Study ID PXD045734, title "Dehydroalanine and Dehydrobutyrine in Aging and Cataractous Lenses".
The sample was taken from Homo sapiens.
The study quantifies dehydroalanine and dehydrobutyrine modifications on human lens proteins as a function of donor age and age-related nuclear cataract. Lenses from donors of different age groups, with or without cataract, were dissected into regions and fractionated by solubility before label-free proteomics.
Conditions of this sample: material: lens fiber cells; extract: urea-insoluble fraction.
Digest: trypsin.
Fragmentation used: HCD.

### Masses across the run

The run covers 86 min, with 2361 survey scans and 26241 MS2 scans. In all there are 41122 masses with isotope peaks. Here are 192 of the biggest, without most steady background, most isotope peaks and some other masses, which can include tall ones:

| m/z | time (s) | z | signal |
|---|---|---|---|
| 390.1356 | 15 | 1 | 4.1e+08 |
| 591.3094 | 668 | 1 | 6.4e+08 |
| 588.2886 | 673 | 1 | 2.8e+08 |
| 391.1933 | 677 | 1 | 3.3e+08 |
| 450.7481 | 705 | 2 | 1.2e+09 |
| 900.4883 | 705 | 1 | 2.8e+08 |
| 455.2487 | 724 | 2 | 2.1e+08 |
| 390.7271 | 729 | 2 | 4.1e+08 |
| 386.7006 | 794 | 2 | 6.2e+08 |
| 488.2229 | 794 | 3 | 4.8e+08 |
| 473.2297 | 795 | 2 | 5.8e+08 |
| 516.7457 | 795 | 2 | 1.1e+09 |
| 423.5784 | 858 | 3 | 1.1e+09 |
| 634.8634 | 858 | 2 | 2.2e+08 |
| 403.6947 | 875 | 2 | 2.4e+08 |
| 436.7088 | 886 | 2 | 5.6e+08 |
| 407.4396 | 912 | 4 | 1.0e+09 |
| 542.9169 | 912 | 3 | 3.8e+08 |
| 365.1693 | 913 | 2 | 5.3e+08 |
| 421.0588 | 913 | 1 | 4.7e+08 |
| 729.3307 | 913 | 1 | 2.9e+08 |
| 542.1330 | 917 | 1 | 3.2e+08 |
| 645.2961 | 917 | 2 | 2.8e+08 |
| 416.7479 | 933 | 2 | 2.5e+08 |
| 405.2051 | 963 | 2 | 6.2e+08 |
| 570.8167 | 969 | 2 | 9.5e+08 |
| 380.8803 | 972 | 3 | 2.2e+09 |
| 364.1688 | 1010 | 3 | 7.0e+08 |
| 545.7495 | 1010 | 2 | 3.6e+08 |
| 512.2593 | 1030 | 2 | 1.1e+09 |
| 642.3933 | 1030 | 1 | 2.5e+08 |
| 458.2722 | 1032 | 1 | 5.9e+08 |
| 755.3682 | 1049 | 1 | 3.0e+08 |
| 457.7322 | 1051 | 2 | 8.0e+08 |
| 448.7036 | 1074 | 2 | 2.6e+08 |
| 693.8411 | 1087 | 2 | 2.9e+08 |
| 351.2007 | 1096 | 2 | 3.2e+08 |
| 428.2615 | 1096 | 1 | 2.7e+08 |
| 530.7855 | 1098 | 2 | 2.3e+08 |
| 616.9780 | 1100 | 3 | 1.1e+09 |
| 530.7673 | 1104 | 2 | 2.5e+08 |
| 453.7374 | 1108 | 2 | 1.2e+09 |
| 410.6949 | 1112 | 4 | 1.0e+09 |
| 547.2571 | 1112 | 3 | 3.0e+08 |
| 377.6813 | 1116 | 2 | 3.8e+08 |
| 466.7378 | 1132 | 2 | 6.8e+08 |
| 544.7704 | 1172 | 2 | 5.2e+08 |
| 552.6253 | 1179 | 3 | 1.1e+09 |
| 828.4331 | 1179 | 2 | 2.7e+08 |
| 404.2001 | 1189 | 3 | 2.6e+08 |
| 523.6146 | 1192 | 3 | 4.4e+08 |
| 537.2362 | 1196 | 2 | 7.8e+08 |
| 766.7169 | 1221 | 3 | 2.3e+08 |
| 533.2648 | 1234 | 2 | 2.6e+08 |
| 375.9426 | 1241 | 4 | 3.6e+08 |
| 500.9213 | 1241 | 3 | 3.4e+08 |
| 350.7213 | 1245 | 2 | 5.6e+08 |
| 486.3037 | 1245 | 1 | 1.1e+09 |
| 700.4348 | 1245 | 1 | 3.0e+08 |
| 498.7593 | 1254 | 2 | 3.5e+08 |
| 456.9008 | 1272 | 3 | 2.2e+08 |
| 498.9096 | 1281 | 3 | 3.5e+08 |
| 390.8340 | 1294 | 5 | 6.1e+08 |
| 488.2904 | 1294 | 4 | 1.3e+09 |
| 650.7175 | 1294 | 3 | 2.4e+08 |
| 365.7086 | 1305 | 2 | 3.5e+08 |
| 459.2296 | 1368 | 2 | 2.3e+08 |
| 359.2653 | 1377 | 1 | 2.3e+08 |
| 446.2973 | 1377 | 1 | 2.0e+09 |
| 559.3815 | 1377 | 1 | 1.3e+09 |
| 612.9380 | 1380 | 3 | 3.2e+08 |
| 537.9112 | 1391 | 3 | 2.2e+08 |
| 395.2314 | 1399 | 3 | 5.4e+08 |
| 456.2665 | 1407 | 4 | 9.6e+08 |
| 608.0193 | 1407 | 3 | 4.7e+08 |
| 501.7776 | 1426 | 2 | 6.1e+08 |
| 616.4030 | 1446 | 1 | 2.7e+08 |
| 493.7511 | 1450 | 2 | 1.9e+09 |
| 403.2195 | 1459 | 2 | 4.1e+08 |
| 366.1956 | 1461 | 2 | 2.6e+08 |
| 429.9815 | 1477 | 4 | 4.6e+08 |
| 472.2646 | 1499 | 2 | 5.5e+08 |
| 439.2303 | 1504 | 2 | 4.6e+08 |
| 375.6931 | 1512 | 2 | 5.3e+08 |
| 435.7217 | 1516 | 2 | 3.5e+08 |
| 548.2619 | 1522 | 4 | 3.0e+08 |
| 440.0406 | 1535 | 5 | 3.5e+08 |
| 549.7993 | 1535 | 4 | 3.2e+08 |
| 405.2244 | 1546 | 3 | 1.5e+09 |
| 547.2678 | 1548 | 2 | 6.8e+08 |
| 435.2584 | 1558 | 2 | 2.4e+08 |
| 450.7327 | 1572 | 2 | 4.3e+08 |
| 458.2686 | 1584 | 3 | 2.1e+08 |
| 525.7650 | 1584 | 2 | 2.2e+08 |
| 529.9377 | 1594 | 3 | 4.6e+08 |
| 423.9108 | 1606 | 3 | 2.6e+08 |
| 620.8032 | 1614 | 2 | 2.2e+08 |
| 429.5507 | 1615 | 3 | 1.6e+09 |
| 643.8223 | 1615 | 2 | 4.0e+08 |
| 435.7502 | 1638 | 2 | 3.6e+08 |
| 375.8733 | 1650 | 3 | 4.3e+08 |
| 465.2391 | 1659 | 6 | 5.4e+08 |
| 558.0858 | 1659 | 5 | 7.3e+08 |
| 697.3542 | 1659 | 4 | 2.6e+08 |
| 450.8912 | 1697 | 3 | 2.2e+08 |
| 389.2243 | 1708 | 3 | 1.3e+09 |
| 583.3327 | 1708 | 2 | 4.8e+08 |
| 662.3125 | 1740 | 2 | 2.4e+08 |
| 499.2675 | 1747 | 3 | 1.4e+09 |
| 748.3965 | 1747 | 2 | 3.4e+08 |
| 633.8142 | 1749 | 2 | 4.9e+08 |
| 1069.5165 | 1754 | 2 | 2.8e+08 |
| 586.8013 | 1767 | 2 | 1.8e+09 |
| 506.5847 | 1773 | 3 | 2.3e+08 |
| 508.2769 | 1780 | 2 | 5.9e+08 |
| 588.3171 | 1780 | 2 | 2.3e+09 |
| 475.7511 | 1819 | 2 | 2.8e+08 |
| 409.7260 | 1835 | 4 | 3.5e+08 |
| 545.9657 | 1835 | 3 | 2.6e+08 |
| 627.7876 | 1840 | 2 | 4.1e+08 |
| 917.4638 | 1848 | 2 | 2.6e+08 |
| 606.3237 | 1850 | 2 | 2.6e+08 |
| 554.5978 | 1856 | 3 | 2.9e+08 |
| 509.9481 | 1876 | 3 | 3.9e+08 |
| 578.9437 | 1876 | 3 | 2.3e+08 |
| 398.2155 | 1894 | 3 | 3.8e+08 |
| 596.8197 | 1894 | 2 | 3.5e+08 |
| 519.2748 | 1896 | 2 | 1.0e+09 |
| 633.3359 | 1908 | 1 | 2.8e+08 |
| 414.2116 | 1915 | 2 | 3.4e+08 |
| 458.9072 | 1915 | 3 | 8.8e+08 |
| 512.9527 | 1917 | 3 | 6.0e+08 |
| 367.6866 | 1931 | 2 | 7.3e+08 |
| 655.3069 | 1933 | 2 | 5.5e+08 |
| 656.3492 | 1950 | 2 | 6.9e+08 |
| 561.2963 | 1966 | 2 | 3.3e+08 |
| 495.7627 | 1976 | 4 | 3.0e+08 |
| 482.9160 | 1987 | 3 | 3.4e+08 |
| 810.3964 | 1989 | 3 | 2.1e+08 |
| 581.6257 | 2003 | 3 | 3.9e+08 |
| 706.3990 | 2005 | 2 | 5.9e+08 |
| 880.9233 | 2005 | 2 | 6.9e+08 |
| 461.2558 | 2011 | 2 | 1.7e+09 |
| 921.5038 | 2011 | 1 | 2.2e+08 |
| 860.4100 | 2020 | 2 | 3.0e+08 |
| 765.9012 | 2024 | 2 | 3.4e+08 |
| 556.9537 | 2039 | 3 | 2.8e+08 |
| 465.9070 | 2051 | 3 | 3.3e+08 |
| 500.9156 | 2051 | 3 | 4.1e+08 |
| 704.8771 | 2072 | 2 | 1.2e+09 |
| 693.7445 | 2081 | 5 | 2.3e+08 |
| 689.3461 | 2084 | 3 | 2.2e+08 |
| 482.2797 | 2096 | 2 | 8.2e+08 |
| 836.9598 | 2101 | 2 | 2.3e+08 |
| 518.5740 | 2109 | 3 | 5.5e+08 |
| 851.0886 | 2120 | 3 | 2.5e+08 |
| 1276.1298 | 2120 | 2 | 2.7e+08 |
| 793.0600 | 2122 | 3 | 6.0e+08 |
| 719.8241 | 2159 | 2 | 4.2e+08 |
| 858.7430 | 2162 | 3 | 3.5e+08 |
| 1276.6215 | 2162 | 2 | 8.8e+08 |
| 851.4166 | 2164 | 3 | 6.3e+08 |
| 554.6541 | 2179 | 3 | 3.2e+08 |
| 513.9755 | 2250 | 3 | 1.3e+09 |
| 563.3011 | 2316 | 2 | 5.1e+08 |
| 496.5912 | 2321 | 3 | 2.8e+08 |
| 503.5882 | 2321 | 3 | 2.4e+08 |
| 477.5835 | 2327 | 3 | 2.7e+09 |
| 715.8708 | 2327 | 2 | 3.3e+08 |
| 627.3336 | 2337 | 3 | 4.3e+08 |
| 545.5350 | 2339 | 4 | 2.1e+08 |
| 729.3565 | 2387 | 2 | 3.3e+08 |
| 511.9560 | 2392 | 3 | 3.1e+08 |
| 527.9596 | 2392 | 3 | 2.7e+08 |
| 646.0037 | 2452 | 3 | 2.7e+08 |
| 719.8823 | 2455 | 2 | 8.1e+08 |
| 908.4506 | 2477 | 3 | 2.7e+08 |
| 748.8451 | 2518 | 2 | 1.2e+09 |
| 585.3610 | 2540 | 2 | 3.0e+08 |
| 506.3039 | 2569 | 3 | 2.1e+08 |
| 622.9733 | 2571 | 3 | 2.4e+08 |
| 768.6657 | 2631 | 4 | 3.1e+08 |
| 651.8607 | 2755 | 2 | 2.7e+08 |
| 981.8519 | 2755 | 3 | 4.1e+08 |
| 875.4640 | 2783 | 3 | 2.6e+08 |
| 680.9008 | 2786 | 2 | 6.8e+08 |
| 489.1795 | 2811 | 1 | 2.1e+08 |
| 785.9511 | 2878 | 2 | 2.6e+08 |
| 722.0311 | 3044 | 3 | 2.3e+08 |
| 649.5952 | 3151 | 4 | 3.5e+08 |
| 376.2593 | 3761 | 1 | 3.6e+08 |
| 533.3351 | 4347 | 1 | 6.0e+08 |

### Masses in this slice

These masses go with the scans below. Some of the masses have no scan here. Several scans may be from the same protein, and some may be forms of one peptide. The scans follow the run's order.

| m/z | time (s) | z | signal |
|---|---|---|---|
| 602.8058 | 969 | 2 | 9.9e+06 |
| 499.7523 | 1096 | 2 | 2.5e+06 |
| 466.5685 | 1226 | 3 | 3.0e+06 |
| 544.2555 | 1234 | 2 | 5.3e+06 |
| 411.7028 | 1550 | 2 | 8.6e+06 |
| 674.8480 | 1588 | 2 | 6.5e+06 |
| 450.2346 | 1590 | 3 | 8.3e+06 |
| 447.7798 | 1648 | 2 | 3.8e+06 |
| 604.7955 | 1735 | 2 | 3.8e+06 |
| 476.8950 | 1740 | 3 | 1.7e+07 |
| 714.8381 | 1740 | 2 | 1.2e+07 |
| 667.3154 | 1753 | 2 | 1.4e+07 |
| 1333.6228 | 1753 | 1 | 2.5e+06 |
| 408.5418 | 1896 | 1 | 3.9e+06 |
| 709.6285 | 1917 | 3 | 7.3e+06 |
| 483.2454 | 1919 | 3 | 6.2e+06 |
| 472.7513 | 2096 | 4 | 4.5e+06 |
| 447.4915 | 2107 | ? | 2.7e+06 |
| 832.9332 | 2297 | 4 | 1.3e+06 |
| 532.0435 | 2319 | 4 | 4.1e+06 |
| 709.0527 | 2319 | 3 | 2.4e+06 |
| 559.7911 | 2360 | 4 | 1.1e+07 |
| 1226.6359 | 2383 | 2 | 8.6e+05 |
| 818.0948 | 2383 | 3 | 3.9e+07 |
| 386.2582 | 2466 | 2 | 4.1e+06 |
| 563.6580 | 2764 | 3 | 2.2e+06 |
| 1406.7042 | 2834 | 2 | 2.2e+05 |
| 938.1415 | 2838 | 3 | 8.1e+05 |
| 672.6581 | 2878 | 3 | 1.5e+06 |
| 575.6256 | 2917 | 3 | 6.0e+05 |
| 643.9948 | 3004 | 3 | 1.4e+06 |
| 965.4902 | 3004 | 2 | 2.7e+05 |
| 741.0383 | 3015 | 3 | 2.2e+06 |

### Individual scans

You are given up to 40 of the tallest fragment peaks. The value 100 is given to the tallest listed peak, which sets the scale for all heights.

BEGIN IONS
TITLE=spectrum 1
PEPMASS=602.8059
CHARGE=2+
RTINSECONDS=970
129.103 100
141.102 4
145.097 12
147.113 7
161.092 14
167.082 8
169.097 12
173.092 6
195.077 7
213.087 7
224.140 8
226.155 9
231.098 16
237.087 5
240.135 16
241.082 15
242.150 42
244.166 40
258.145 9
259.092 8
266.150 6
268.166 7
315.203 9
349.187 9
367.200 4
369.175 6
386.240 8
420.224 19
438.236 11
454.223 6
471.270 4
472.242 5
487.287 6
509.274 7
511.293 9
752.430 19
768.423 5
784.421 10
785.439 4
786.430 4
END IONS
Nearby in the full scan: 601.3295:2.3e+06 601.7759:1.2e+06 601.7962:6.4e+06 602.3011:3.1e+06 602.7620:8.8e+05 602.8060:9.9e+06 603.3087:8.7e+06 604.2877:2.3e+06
Top candidate: KPSLEATSDEK
P(correct): 0.40
Next best: something unlisted, 0.60
Source protein: Ankyrin repeat domain-containing protein 36A (ANKRD36, A6QL64), if the peptide is right
Fragment annotation:
129.103,y1-H2O
258.145,y2-H2O
226.155,b2
147.113,y1

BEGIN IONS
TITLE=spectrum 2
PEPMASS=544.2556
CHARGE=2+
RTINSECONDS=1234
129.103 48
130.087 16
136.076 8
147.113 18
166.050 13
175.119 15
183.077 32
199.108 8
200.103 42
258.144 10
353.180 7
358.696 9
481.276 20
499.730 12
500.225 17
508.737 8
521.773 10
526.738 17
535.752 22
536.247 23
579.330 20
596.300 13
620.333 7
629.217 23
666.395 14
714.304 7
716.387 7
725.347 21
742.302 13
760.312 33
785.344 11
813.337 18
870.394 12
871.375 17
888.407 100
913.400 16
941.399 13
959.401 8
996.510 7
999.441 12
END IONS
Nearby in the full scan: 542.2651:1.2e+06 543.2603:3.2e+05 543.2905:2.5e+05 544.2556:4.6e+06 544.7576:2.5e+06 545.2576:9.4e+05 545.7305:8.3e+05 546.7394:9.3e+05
Top candidate: AQYEDIAQK + a sodium ion in place of a proton (+21.982 Da) (site open)
P(correct): 0.90
Source protein: Keratin, type II cytoskeletal 1 (KRT1, P04264) (or a close relative), a common contaminant
Fragment annotation:
888.407,y7
129.103,y1-H2O
200.103,b2
183.077,b2-NH3
629.217,b5
725.347,y6
813.337,b7
147.113,y1
500.225,y8-NH3^2
871.375,y7-NH3
913.400,a8
130.087,y1-NH3
742.302,b6
941.399,b8
596.300,y5
870.394,y7-H2O
499.730,y8-H2O^2
999.441,y8-NH3
785.344,a7
258.144,y2-NH3
508.737,y8^2
136.076,Imm-Y
714.304,a6

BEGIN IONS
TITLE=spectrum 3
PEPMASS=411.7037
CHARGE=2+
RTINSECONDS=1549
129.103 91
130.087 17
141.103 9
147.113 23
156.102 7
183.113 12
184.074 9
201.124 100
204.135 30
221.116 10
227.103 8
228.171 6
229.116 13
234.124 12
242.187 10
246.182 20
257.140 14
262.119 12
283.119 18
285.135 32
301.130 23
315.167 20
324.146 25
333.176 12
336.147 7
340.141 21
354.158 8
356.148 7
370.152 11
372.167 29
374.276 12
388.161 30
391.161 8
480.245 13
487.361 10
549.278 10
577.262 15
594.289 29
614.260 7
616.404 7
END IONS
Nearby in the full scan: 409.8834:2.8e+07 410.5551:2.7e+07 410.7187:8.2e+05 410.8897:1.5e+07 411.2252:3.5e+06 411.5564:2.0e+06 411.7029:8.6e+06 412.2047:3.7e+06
Top candidate: DLNFQ[+0.9840]GK
P(correct): 0.99
Source protein: Phosphatidylinositol 4-phosphate 5-kinase-like protein 1 (PIP5KL1, Q5T9C9)
Fragment annotation:
201.124,a2
129.103,y1-H2O
204.135,y2
594.289,y5
147.113,y1
315.167,a3
130.087,y1-NH3
577.262,y5-NH3
480.245,y4
229.116,b2
333.176,y3
391.161,int NFQ[+0.9840]

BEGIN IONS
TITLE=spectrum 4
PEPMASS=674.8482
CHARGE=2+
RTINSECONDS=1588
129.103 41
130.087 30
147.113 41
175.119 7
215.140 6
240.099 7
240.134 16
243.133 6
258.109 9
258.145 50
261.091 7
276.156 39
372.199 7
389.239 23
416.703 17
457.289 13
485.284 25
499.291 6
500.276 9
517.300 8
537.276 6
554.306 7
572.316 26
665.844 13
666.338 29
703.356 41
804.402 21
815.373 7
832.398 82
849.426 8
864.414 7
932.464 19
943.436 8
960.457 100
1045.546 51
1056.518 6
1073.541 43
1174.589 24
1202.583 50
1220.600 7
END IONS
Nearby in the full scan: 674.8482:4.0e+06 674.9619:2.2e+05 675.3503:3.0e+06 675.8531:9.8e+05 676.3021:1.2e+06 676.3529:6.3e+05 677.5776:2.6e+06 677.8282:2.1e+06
Top candidate: RSQISMEQLEK
P(correct): 0.99
Source protein: Carbonic anhydrase 14 (CA14, Q9ULX7)
Fragment annotation:
960.457,b8
832.398,b7
1045.546,a9
1202.583,b10
258.145,y2-H2O
1073.541,b9
703.356,b6
129.103,y1-H2O
147.113,y1
276.156,y2
130.087,y1-NH3
666.338,precursor-NH3^2
572.316,b5
485.284,b4
1174.589,a10
389.239,y3
804.402,a7
932.464,a8
416.703,b7^2
665.844,precursor-H2O^2
457.289,a4
258.109,int EQ
500.276,y4-NH3
517.300,y4
943.436,b8-NH3
372.199,b3
554.306,b5-H2O
261.091,int ME
864.414,y7
815.373,b7-NH3
240.099,int EQ-H2O
537.276,b9^2
215.140,int LE-CO
1056.518,b9-NH3
499.291,y4-H2O
243.133,int LE

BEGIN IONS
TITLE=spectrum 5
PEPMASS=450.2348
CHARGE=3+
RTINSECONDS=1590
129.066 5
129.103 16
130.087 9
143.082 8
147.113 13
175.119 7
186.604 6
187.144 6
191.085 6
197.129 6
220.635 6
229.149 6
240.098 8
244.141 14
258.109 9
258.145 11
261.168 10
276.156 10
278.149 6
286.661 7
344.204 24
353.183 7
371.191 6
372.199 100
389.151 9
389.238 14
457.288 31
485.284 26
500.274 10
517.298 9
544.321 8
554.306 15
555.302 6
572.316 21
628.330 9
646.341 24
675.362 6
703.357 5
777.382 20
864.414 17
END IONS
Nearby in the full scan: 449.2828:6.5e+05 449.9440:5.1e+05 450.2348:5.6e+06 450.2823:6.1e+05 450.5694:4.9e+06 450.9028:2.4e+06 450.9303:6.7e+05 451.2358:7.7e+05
Same neutral mass as scan 4, in a different charge state and at about the same time. The peaks in common include scan 4's b4, b5, b6, y1, y2, y3, y4 and y7.
Top candidate: RSQISMEQLEK
P(correct): 0.99
Source protein: Carbonic anhydrase 14 (CA14, Q9ULX7)
Fragment annotation:
372.199,b3
457.288,a4
485.284,b4
344.204,a3
646.341,y5
572.316,b5
777.382,y6
864.414,y7
129.103,y1-H2O
554.306,b5-H2O
244.141,b2
389.238,y3
147.113,y1
258.145,y2-H2O
276.156,y2
500.274,y4-NH3
517.298,y4
389.151,int MEQ
628.330,y5-H2O
258.109,int EQ
130.087,y1-NH3
240.098,int EQ-H2O
544.321,a5
286.661,b5^2
353.183,int EQL-H2O
675.362,a6
371.191,int EQL
278.149,b5-NH3^2
186.604,b3^2
703.357,b6

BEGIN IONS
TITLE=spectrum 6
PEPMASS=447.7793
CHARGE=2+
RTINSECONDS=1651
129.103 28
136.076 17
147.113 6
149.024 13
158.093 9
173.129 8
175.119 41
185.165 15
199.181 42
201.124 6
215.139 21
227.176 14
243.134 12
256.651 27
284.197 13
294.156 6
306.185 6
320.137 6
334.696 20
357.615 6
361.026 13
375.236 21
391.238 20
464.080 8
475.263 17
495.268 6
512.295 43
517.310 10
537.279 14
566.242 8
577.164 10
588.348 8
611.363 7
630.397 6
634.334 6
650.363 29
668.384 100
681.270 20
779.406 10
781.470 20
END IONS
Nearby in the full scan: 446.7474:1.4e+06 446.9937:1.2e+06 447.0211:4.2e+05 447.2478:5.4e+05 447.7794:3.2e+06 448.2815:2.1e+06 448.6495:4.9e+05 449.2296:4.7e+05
Top candidate: LLGVHSLR
P(correct): 0.99
Source protein: Phosphatidylinositol 4-phosphate 5-kinase-like protein 1 (PIP5KL1, Q5T9C9)
Fragment annotation:
668.384,y6
512.295,y4
199.181,a2
175.119,y1
256.651,y4^2
375.236,y3
391.238,y7^2
781.470,y7
334.696,y6^2
227.176,b2
284.197,b3
158.093,y1-NH3
173.129,int SL-CO
611.363,y5
495.268,y4-NH3
294.156,int GVH
201.124,int SL
306.185,y5^2

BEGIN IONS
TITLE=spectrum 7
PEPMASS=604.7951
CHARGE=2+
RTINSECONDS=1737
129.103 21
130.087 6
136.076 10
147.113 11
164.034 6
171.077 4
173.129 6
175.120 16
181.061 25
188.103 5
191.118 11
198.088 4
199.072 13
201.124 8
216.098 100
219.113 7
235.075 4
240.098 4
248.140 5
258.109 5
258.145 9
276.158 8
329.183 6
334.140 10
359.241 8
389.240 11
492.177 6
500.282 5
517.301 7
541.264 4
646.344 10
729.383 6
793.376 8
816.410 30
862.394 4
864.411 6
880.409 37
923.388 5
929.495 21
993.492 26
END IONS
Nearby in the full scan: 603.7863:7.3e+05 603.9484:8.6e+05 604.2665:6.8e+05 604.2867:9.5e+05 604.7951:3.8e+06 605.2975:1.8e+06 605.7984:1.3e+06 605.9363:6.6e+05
Relative to scan 4, this peptide measures about 140.11 Da lighter. Shared peaks include that scan's y1, y2, y3 and y4.
Top candidate: SQISM[+15.9949]EQLEK
P(correct): 0.99
Source protein: Carbonic anhydrase 14 (CA14, Q9ULX7)
Fragment annotation:
216.098,b2
880.409,y7
816.410,y7-CH4SO
993.492,y8
929.495,y8-CH4SO
129.103,y1-H2O
199.072,b2-NH3
147.113,y1
389.240,y3
646.344,y5
258.145,y2-H2O
201.124,int IS
793.376,y6
276.158,y2
517.301,y4
492.177,int SM[+15.9949]EQ
130.087,y1-NH3
173.129,int IS-CO
329.183,b3
729.383,y6-CH4SO
258.109,int EQ
188.103,a2
235.075,int SM[+15.9949]
198.088,b2-H2O
240.098,int EQ-H2O
862.394,y7-H2O

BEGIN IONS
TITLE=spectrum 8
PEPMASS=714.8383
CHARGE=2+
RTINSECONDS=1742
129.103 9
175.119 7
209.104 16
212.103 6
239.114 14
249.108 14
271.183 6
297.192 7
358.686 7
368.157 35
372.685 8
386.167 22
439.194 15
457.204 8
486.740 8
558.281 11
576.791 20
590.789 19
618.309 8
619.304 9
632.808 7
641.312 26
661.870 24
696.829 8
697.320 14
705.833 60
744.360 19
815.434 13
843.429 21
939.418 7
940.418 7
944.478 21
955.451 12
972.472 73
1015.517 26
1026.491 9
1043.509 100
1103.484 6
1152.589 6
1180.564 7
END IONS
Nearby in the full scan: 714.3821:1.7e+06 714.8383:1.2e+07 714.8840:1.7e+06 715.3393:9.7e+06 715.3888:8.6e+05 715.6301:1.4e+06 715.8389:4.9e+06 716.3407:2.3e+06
Top candidate: RLC[+57.0215]QWVEAHTE
P(correct): 0.99
Source protein: Phosphatidylinositol 4-phosphate 5-kinase-like protein 1 (PIP5KL1, Q5T9C9)
Fragment annotation:
1043.509,b8
972.472,b7
705.833,precursor-H2O^2
368.157,y3-H2O
641.312,b10^2
1015.517,a8
386.167,y3
843.429,b6
944.478,a7
744.360,b5
590.789,b9^2
209.104,int AH
439.194,y4-H2O
239.114,int HT
249.108,y2
815.434,a6
955.451,b7-NH3
558.281,b4
1026.491,b8-NH3
372.685,b5^2
457.204,y4
486.740,b7^2
1180.564,b9

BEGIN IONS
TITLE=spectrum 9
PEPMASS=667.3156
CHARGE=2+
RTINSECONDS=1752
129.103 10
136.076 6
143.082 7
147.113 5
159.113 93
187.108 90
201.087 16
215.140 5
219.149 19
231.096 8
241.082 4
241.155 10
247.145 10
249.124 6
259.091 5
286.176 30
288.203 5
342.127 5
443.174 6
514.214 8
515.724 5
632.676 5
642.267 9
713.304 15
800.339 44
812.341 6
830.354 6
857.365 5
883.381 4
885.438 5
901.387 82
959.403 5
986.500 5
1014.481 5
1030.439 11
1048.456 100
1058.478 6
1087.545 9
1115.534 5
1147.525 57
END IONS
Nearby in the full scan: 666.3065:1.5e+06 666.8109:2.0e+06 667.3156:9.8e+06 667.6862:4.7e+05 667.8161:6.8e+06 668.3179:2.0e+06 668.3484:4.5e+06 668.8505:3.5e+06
Top candidate: SVVFTSAQATTEA plus a sodium ion in place of a proton (+21.982 Da), site not determined
P(correct): 0.90
Source protein: Carbonic anhydrase 14 (CA14, Q9ULX7)
Fragment annotation:
1048.456,y10
159.113,a2
187.108,b2
901.387,y9
1147.525,y11
800.339,y8
286.176,b3
219.149,int VF-CO
713.304,y7
1030.439,y10-H2O
247.145,int VF
642.267,y6
514.214,y5
443.174,y4
249.124,int FT
342.127,y3
241.082,y2
883.381,y9-H2O

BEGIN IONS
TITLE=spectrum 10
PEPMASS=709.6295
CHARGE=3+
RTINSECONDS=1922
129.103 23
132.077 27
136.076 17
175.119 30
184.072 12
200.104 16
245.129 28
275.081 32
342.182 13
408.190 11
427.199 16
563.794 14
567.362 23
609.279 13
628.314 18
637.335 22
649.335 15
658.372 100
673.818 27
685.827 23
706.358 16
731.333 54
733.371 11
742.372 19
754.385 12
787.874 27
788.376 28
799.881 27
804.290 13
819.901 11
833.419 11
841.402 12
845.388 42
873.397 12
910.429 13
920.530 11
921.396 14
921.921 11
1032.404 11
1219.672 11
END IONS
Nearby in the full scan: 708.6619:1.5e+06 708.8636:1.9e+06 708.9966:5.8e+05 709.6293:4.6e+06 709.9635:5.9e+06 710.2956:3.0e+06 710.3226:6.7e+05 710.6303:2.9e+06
Top candidate: no reliable match

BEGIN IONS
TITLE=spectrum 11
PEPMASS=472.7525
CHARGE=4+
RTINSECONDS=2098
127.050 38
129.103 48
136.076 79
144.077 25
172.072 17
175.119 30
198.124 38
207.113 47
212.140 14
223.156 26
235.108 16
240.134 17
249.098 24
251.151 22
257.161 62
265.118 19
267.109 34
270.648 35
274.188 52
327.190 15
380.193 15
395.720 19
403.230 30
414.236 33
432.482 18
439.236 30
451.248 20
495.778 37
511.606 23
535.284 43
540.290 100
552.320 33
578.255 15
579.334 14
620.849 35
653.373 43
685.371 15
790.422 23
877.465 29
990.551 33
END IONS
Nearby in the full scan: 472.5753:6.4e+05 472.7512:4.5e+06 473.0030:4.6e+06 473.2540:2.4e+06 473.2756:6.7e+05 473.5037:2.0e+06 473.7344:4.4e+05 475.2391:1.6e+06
Top candidate: [+57.0215]-NIAYEHILSHLHEVR
P(correct): 0.90
Source protein: Carbonic anhydrase 14 (CA14, Q9ULX7)
Fragment annotation:
540.290,y4
136.076,Imm-Y
257.161,a2
274.188,y2
207.113,int AY-CO
535.284,y13^3
653.373,y5
495.778,y8^2
270.648,y4^2
620.849,y10^2
267.109,int EH
552.320,y9^2
990.551,y8
414.236,y10^3
439.236,y7^2
175.119,y1
403.230,y3
877.465,y7
223.156,int HI-CO
144.077,a1
249.098,int EH-H2O
511.606,y12^3
251.151,int HI
395.720,y6^2
172.072,b1
235.108,int AY
380.193,int EHI
327.190,y5^2
685.371,y11^2

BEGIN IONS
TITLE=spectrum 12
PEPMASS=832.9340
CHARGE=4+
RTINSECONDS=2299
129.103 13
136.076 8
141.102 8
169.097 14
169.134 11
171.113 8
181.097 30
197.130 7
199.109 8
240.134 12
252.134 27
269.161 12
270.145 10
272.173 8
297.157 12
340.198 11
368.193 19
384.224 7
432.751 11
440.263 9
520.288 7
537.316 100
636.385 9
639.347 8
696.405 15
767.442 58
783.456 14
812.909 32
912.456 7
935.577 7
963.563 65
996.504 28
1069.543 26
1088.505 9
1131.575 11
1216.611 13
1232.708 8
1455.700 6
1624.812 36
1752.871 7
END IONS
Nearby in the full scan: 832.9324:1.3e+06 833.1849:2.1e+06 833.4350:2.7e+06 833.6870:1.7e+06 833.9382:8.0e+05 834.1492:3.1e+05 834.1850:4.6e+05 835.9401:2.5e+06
Top candidate: unknown

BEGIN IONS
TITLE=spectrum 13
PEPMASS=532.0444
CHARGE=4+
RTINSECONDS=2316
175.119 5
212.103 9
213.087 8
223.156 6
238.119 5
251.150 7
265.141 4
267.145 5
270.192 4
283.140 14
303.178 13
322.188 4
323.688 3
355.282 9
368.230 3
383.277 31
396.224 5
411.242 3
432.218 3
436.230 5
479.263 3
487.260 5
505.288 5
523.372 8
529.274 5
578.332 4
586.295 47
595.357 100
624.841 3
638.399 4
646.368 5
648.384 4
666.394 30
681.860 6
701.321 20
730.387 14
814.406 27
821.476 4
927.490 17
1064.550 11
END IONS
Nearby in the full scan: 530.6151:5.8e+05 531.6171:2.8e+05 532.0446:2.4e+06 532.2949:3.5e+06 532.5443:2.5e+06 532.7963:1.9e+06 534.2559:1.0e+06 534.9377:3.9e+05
Top candidate: RLLPDAPNALHILDGPEQR
P(correct): 0.99
Source protein: Phosphatidylinositol 4-phosphate 5-kinase-like protein 1 (PIP5KL1, Q5T9C9)
Fragment annotation:
595.357,b5
586.295,y5
383.277,b3
666.394,b6
814.406,y7
701.321,y6
927.490,y8
283.140,int APN
730.387,y13^2
303.178,y2
1064.550,y9
355.282,a3
212.103,int PN
213.087,int PD
251.150,int LH
681.860,y12^2
223.156,int LH-CO
175.119,y1
529.274,y4
436.230,int NALH
487.260,y13^3
396.224,int PNAL
646.368,int PNALHI
648.384,b6-H2O
638.399,a6
270.192,b2
578.332,b5-NH3
322.188,int ALH
265.141,y4^2
432.218,y3
479.263,int HILD
624.841,y11^2

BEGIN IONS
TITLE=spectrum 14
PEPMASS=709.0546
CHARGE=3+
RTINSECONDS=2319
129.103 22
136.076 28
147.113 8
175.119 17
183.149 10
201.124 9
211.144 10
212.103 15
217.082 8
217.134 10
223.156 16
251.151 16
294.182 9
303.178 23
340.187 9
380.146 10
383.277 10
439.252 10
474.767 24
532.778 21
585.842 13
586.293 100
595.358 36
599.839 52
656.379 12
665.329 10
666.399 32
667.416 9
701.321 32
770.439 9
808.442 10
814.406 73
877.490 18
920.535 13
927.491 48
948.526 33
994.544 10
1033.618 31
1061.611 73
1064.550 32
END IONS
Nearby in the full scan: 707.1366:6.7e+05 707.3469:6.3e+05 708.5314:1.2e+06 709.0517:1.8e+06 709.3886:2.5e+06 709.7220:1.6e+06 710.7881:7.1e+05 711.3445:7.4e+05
Same neutral mass as scan 13, at another charge and at about the same time. Recurring here: that scan's b6, y1, y2, y5, y6, y7, y8 and y9.
Top candidate: RLLPDAPNALHILDGPEQR
P(correct): 0.99
Source protein: Phosphatidylinositol 4-phosphate 5-kinase-like protein 1 (PIP5KL1, Q5T9C9)
Fragment annotation:
586.293,y5
814.406,y7
1061.611,b10
599.839,b11^2
927.491,y8
595.358,b5
948.526,b9
1064.550,y9
701.321,y6
666.399,b6
1033.618,a10
474.767,b9^2
303.178,y2
532.778,y9^2
877.490,b8
175.119,y1
251.151,int LH
223.156,int LH-CO
212.103,int PN
920.535,a9
656.379,b12^2
183.149,int LP-CO
383.277,b3
211.144,int LP
439.252,b8^2
770.439,b14^2

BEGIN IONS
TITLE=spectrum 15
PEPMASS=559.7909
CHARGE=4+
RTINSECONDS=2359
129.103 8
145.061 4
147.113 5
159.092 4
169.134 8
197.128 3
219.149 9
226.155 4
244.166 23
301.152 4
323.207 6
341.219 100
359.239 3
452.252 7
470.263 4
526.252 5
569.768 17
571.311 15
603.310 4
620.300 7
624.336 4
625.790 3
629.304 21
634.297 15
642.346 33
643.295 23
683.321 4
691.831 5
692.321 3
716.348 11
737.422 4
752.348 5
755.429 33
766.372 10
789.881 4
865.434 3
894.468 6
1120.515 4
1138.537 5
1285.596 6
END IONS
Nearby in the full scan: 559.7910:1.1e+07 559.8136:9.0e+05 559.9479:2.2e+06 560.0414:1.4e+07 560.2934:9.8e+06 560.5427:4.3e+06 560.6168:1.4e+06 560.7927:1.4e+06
Top candidate: no reliable match

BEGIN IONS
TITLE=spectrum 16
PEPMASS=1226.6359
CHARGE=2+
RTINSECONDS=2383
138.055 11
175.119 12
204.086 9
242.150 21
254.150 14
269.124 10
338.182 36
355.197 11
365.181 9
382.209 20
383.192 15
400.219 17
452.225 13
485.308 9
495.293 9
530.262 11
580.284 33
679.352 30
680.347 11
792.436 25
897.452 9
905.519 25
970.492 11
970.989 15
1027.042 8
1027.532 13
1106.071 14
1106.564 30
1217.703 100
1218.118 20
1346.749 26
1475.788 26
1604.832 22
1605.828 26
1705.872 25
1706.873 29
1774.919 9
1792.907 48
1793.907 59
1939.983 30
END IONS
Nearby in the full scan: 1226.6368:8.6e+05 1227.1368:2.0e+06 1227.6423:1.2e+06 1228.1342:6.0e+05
Top candidate: LQGTLFSTEEEPSKLLVQNYR
P(correct): 0.99
Source protein: Carbonic anhydrase 14 (CA14, Q9ULX7)
Fragment annotation:
1217.703,y10
1793.907,y15 M+1
1792.907,y15
338.182,y2
580.284,y4
1939.983,y16
1106.564,y19^2 M+1
679.352,y5
1706.873,y14 M+1
1346.749,y11
1605.828,y13 M+1
1475.788,y12
905.519,y7
792.436,y6
1705.872,y14
1604.832,y13
242.150,b2
1218.118,precursor-NH3^2
382.209,b4-H2O
400.219,b4
383.192,b4-NH3
970.989,y16^2 M+1
1106.071,y19^2
452.225,y3
175.119,y1
970.492,y16^2
495.293,b5-H2O
1027.042,y17^2

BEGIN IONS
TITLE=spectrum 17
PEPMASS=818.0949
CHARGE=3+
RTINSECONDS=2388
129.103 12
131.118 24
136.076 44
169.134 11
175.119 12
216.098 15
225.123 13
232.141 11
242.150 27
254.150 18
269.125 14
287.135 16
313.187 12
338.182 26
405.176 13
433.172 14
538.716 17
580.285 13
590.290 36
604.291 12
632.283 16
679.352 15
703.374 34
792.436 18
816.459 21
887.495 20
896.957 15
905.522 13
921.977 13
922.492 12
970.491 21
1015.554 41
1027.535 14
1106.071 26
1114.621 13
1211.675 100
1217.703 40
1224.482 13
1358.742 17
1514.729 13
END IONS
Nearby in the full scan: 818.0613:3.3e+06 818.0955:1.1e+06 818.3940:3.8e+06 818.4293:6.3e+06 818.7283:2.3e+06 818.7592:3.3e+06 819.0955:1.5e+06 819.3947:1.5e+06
Same neutral mass as scan 16, in a different charge state and at about the same time. Recurring here: that scan's y2, y4, y5, y6, y7, y10, y16^2 and y19^2.
Top candidate: LQGTLFSTEEEPSKLLVQNYR
P(correct): 0.99
Source protein: Carbonic anhydrase 14 (CA14, Q9ULX7)
Fragment annotation:
136.076,Imm-Y
1217.703,y10
242.150,b2
338.182,y2
1106.071,y19^2
970.491,y16^2
792.436,y6
287.135,int QGT
896.957,y15^2
679.352,y5
269.125,int QGT-H2O
905.522,y7
580.285,y4
225.123,b2-NH3
313.187,int PSK
175.119,y1

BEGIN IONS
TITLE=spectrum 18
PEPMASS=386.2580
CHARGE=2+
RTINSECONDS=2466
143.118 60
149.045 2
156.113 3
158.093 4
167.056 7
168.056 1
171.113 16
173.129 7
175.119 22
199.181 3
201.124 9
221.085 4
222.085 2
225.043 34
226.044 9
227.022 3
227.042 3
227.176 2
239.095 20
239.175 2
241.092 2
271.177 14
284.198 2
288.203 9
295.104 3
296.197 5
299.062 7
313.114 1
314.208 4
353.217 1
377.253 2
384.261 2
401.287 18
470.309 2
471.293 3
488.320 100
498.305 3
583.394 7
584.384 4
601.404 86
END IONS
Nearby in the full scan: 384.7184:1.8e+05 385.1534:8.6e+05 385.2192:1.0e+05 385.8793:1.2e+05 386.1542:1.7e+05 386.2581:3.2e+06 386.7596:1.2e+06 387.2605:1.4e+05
Top candidate: GLLSILR
P(correct): 0.50
Next best: GLISLLR, 0.50
The sequence fits with Ile and with Leu.
Source protein: ADP-ribosylation factor-like protein 3 (ARL3, P36405) (or a close relative)
Fragment annotation, taking the likeliest candidate:
488.320,y4
601.404,y5
143.118,a2
175.119,y1
401.287,y3
171.113,b2
271.177,y2-NH3
201.124,int LS
288.203,y2
173.129,int LS-CO
583.394,y5-H2O
296.197,int LLS-H2O
158.093,y1-NH3
314.208,int LLS
199.181,int LL-CO
471.293,y4-NH3
384.261,y3-NH3
284.198,b3
227.176,int LL
377.253,precursor-H2O^2
470.309,y4-H2O
353.217,b4-H2O

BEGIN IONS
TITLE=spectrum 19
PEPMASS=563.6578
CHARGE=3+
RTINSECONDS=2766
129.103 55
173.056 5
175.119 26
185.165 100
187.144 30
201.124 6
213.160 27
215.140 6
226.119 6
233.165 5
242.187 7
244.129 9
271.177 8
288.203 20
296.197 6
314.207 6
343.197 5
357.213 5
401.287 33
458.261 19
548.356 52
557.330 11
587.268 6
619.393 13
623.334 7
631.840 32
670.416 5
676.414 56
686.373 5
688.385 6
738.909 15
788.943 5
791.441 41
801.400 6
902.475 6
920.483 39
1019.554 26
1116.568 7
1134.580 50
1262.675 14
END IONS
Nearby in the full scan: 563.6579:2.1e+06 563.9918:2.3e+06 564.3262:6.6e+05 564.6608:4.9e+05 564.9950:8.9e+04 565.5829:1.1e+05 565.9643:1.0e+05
Top candidate: LVTLKDVEDGAFLLR
P(correct): 0.99
Source protein: Sickle tail protein homolog (KIAA1217, Q5T5P2)
Fragment annotation:
185.165,a2
676.414,y6
548.356,y4
1134.580,y10
791.441,y7
920.483,y8
401.287,y3
631.840,y11^2
187.144,int TL-CO
213.160,b2
1019.554,y9
175.119,y1
288.203,y2
458.261,int TLKD
738.909,y13^2
1262.675,y11
619.393,y5
244.129,int KD
271.177,y2-NH3
1116.568,y10-H2O
623.334,y11-NH3^2
242.187,int LK
296.197,b3-H2O
314.207,b3
215.140,int TL
688.385,y12^2
902.475,y8-H2O
201.124,int VT
670.416,b6
173.056,int DG
343.197,int KDV
357.213,int LKD

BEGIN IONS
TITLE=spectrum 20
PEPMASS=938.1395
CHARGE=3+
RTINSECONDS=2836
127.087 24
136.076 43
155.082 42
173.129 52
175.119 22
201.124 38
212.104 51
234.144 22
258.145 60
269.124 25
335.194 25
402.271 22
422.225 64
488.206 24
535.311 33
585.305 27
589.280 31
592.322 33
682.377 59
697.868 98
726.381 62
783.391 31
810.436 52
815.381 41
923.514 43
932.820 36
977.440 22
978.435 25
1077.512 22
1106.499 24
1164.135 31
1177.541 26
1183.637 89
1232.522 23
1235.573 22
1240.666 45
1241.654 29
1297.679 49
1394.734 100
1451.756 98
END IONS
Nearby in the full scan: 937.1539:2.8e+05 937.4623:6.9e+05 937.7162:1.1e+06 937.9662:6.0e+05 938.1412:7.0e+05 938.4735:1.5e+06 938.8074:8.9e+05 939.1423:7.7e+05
Top candidate: SLGLAEEDYQAALGPGGPYLQFLSTSK
P(correct): 0.99
Source protein: Phosphatidylinositol 4-phosphate 5-kinase-like protein 1 (PIP5KL1, Q5T9C9)
Fragment annotation:
1394.734,y13
697.868,y13^2
1451.756,y14
1183.637,y10
422.225,y4
726.381,y14^2
258.145,b3
682.377,y6
810.436,y7
173.129,a2
212.104,int GPG
1297.679,y12
1240.666,y11
923.514,y8
136.076,Imm-Y
155.082,int GP
815.381,b8
201.124,b2
592.322,y10^2
535.311,y5
585.305,int PGGPYL
1177.541,b11
269.124,int GPGG
335.194,y3
978.435,b9
1106.499,b10
127.087,int GP-CO
234.144,y2

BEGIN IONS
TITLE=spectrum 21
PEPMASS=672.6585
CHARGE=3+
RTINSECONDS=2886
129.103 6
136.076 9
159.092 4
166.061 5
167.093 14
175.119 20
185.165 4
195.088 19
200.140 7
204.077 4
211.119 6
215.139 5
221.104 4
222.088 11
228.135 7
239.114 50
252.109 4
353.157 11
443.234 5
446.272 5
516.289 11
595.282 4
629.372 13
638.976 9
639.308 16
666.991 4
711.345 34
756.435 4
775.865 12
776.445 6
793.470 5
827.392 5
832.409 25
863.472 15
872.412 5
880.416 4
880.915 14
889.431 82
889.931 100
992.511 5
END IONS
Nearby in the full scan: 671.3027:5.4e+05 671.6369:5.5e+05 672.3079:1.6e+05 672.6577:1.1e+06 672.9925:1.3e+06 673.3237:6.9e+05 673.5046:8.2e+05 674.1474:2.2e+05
Top candidate: no peptide assigned

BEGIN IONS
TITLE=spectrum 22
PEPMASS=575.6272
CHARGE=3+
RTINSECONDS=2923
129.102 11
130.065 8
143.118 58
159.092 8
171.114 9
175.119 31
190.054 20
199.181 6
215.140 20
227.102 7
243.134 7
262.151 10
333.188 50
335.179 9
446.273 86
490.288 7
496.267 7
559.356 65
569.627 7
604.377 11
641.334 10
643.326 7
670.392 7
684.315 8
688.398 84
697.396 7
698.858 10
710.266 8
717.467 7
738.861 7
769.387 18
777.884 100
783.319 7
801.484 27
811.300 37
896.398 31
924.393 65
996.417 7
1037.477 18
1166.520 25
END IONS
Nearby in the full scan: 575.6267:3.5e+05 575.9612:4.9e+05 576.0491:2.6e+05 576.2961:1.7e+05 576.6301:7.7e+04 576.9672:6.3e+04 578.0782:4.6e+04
Top candidate: GLGTDEDTLIEILASR plus a sodium ion in place of a proton (+21.982 Da), site not determined
P(correct): 0.90
Source protein: Annexin A1 (ANXA1, P04083)
Fragment annotation:
777.884,y14^2
446.273,y4
688.398,y6
924.393,b9
559.356,y5
143.118,a2
333.188,y3
811.300,b8
896.398,a9
175.119,y1
801.484,y7
1166.520,b11
215.140,int TL
1037.477,b10
698.858,y12^2
641.334,y11^2
262.151,y2
171.114,b2
710.266,b7
243.134,int IE
783.319,a8
569.627,precursor-H2O^3
670.392,y6-H2O

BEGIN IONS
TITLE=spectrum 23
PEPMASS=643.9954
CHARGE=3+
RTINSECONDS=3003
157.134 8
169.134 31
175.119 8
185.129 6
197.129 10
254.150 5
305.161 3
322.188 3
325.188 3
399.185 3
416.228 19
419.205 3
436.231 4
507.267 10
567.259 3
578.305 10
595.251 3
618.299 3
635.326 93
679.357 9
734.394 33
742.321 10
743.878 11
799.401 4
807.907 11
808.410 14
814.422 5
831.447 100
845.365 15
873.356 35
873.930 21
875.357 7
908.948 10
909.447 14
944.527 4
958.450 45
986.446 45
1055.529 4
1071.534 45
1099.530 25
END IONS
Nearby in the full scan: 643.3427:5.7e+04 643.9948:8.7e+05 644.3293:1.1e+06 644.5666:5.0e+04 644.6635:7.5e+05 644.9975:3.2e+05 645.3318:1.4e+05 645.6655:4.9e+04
Top candidate: LAMQEFMILPVGAANFR plus a sodium ion in place of a proton (+21.982 Da), site not determined
P(correct): 0.90
Source protein: Alpha-enolase (ENO1, P06733)
Fragment annotation:
831.447,y8
635.326,y6
1071.534,a9
986.446,b8
958.450,a8
873.356,b7
734.394,y7
169.134,int PV-CO
1099.530,b9
416.228,y8^2
845.365,a7
909.447,y16^2 M+1
808.410,y14^2 M+1
743.878,y13^2
807.907,y14^2
908.948,y16^2
578.305,y5
507.267,y4
197.129,int PV
742.321,b6
157.134,a2
175.119,y1
185.129,b2
814.422,y8-NH3
254.150,int PVG
436.231,y3
944.527,y9
799.401,y14-NH3^2
595.251,b5
322.188,y2
419.205,y3-NH3
618.299,y6-NH3
325.188,int PVGA
567.259,a5
305.161,y2-NH3

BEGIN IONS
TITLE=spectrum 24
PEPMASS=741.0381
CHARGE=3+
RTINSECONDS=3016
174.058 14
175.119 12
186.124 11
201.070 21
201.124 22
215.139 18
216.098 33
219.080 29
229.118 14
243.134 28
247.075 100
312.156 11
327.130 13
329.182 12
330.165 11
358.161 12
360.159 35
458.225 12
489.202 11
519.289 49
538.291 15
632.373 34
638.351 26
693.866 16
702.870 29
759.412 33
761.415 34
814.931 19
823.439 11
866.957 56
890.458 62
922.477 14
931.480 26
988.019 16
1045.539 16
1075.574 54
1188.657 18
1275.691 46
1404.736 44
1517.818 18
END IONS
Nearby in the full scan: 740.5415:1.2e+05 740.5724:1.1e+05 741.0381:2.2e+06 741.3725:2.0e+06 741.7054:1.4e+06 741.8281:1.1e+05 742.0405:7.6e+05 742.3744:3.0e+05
Top candidate: no confident match

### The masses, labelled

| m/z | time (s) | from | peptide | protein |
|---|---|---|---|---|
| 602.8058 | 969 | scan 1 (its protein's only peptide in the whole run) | KPSLEATSDEK (only a guess) | ANKRD36, if the peptide is right (rests on one peptide) |
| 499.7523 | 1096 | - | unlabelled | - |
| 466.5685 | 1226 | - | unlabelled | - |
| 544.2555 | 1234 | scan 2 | AQYEDIAQK, carrying a sodium ion in place of a proton (+21.982 Da) at an undetermined site | KRT1 (or a close relative), a contaminant |
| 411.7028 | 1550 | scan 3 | DLNFQ[+0.9840]GK | PIP5KL1 |
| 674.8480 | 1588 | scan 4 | RSQISMEQLEK | CA14 |
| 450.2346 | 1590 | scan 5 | RSQISMEQLEK | CA14 |
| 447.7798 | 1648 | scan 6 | LLGVHSLR | PIP5KL1 |
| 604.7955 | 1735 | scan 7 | SQISM[+15.9949]EQLEK | CA14 |
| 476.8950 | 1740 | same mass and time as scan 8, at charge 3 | RLC[+57.0215]QWVEAHTE | PIP5KL1 |
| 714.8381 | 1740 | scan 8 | RLC[+57.0215]QWVEAHTE | PIP5KL1 |
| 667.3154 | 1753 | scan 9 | SVVFTSAQATTEA with a sodium ion in place of a proton (+21.982 Da) (unlocalised) | CA14 |
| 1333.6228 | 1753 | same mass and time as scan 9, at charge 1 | SVVFTSAQATTEA + a sodium ion in place of a proton (+21.982 Da) (site open) | CA14 |
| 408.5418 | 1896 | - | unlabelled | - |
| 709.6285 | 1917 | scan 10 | unlabelled | - |
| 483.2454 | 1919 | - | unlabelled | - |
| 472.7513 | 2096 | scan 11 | [+57.0215]-NIAYEHILSHLHEVR | CA14 |
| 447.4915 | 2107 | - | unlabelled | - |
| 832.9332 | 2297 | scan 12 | unlabelled | - |
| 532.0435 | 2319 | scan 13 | RLLPDAPNALHILDGPEQR | PIP5KL1 |
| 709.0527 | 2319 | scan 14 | RLLPDAPNALHILDGPEQR | PIP5KL1 |
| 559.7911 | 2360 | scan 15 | unlabelled | - |
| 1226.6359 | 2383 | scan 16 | LQGTLFSTEEEPSKLLVQNYR | CA14 |
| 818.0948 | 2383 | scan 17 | LQGTLFSTEEEPSKLLVQNYR | CA14 |
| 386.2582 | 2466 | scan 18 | GLLSILR (I or L uncertain) | ARL3 (or a close relative) |
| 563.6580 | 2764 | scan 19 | LVTLKDVEDGAFLLR | KIAA1217 |
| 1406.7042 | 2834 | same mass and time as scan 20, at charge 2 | SLGLAEEDYQAALGPGGPYLQFLSTSK | PIP5KL1 |
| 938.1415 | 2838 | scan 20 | SLGLAEEDYQAALGPGGPYLQFLSTSK | PIP5KL1 |
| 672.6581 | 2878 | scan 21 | unlabelled | - |
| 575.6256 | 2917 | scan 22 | GLGTDEDTLIEILASR and a sodium ion in place of a proton (+21.982 Da), position not fixed by the fragments | ANXA1 |
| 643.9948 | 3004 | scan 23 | LAMQEFMILPVGAANFR with a sodium ion in place of a proton (+21.982 Da); the site is not settled | ENO1 |
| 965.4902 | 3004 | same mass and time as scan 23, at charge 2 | LAMQEFMILPVGAANFR and a sodium ion in place of a proton (+21.982 Da), position not fixed by the fragments | ENO1 |
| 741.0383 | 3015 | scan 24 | unlabelled | - |

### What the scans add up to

- Scans 3, 6, 8, 13, 14 and 20: 5 peptides of Phosphatidylinositol 4-phosphate 5-kinase-like protein 1 (PIP5KL1, Q5T9C9). These scans cover residues 111-137, 185-192, 244-250, 323-341 and 384-394 of its 394 residues.
- Scans 4, 5, 7, 9, 11, 16 and 17: 5 peptides of Carbonic anhydrase 14 (CA14, Q9ULX7). These scans cover residues 171-185, 233-264 and 325-337 of its 337 residues.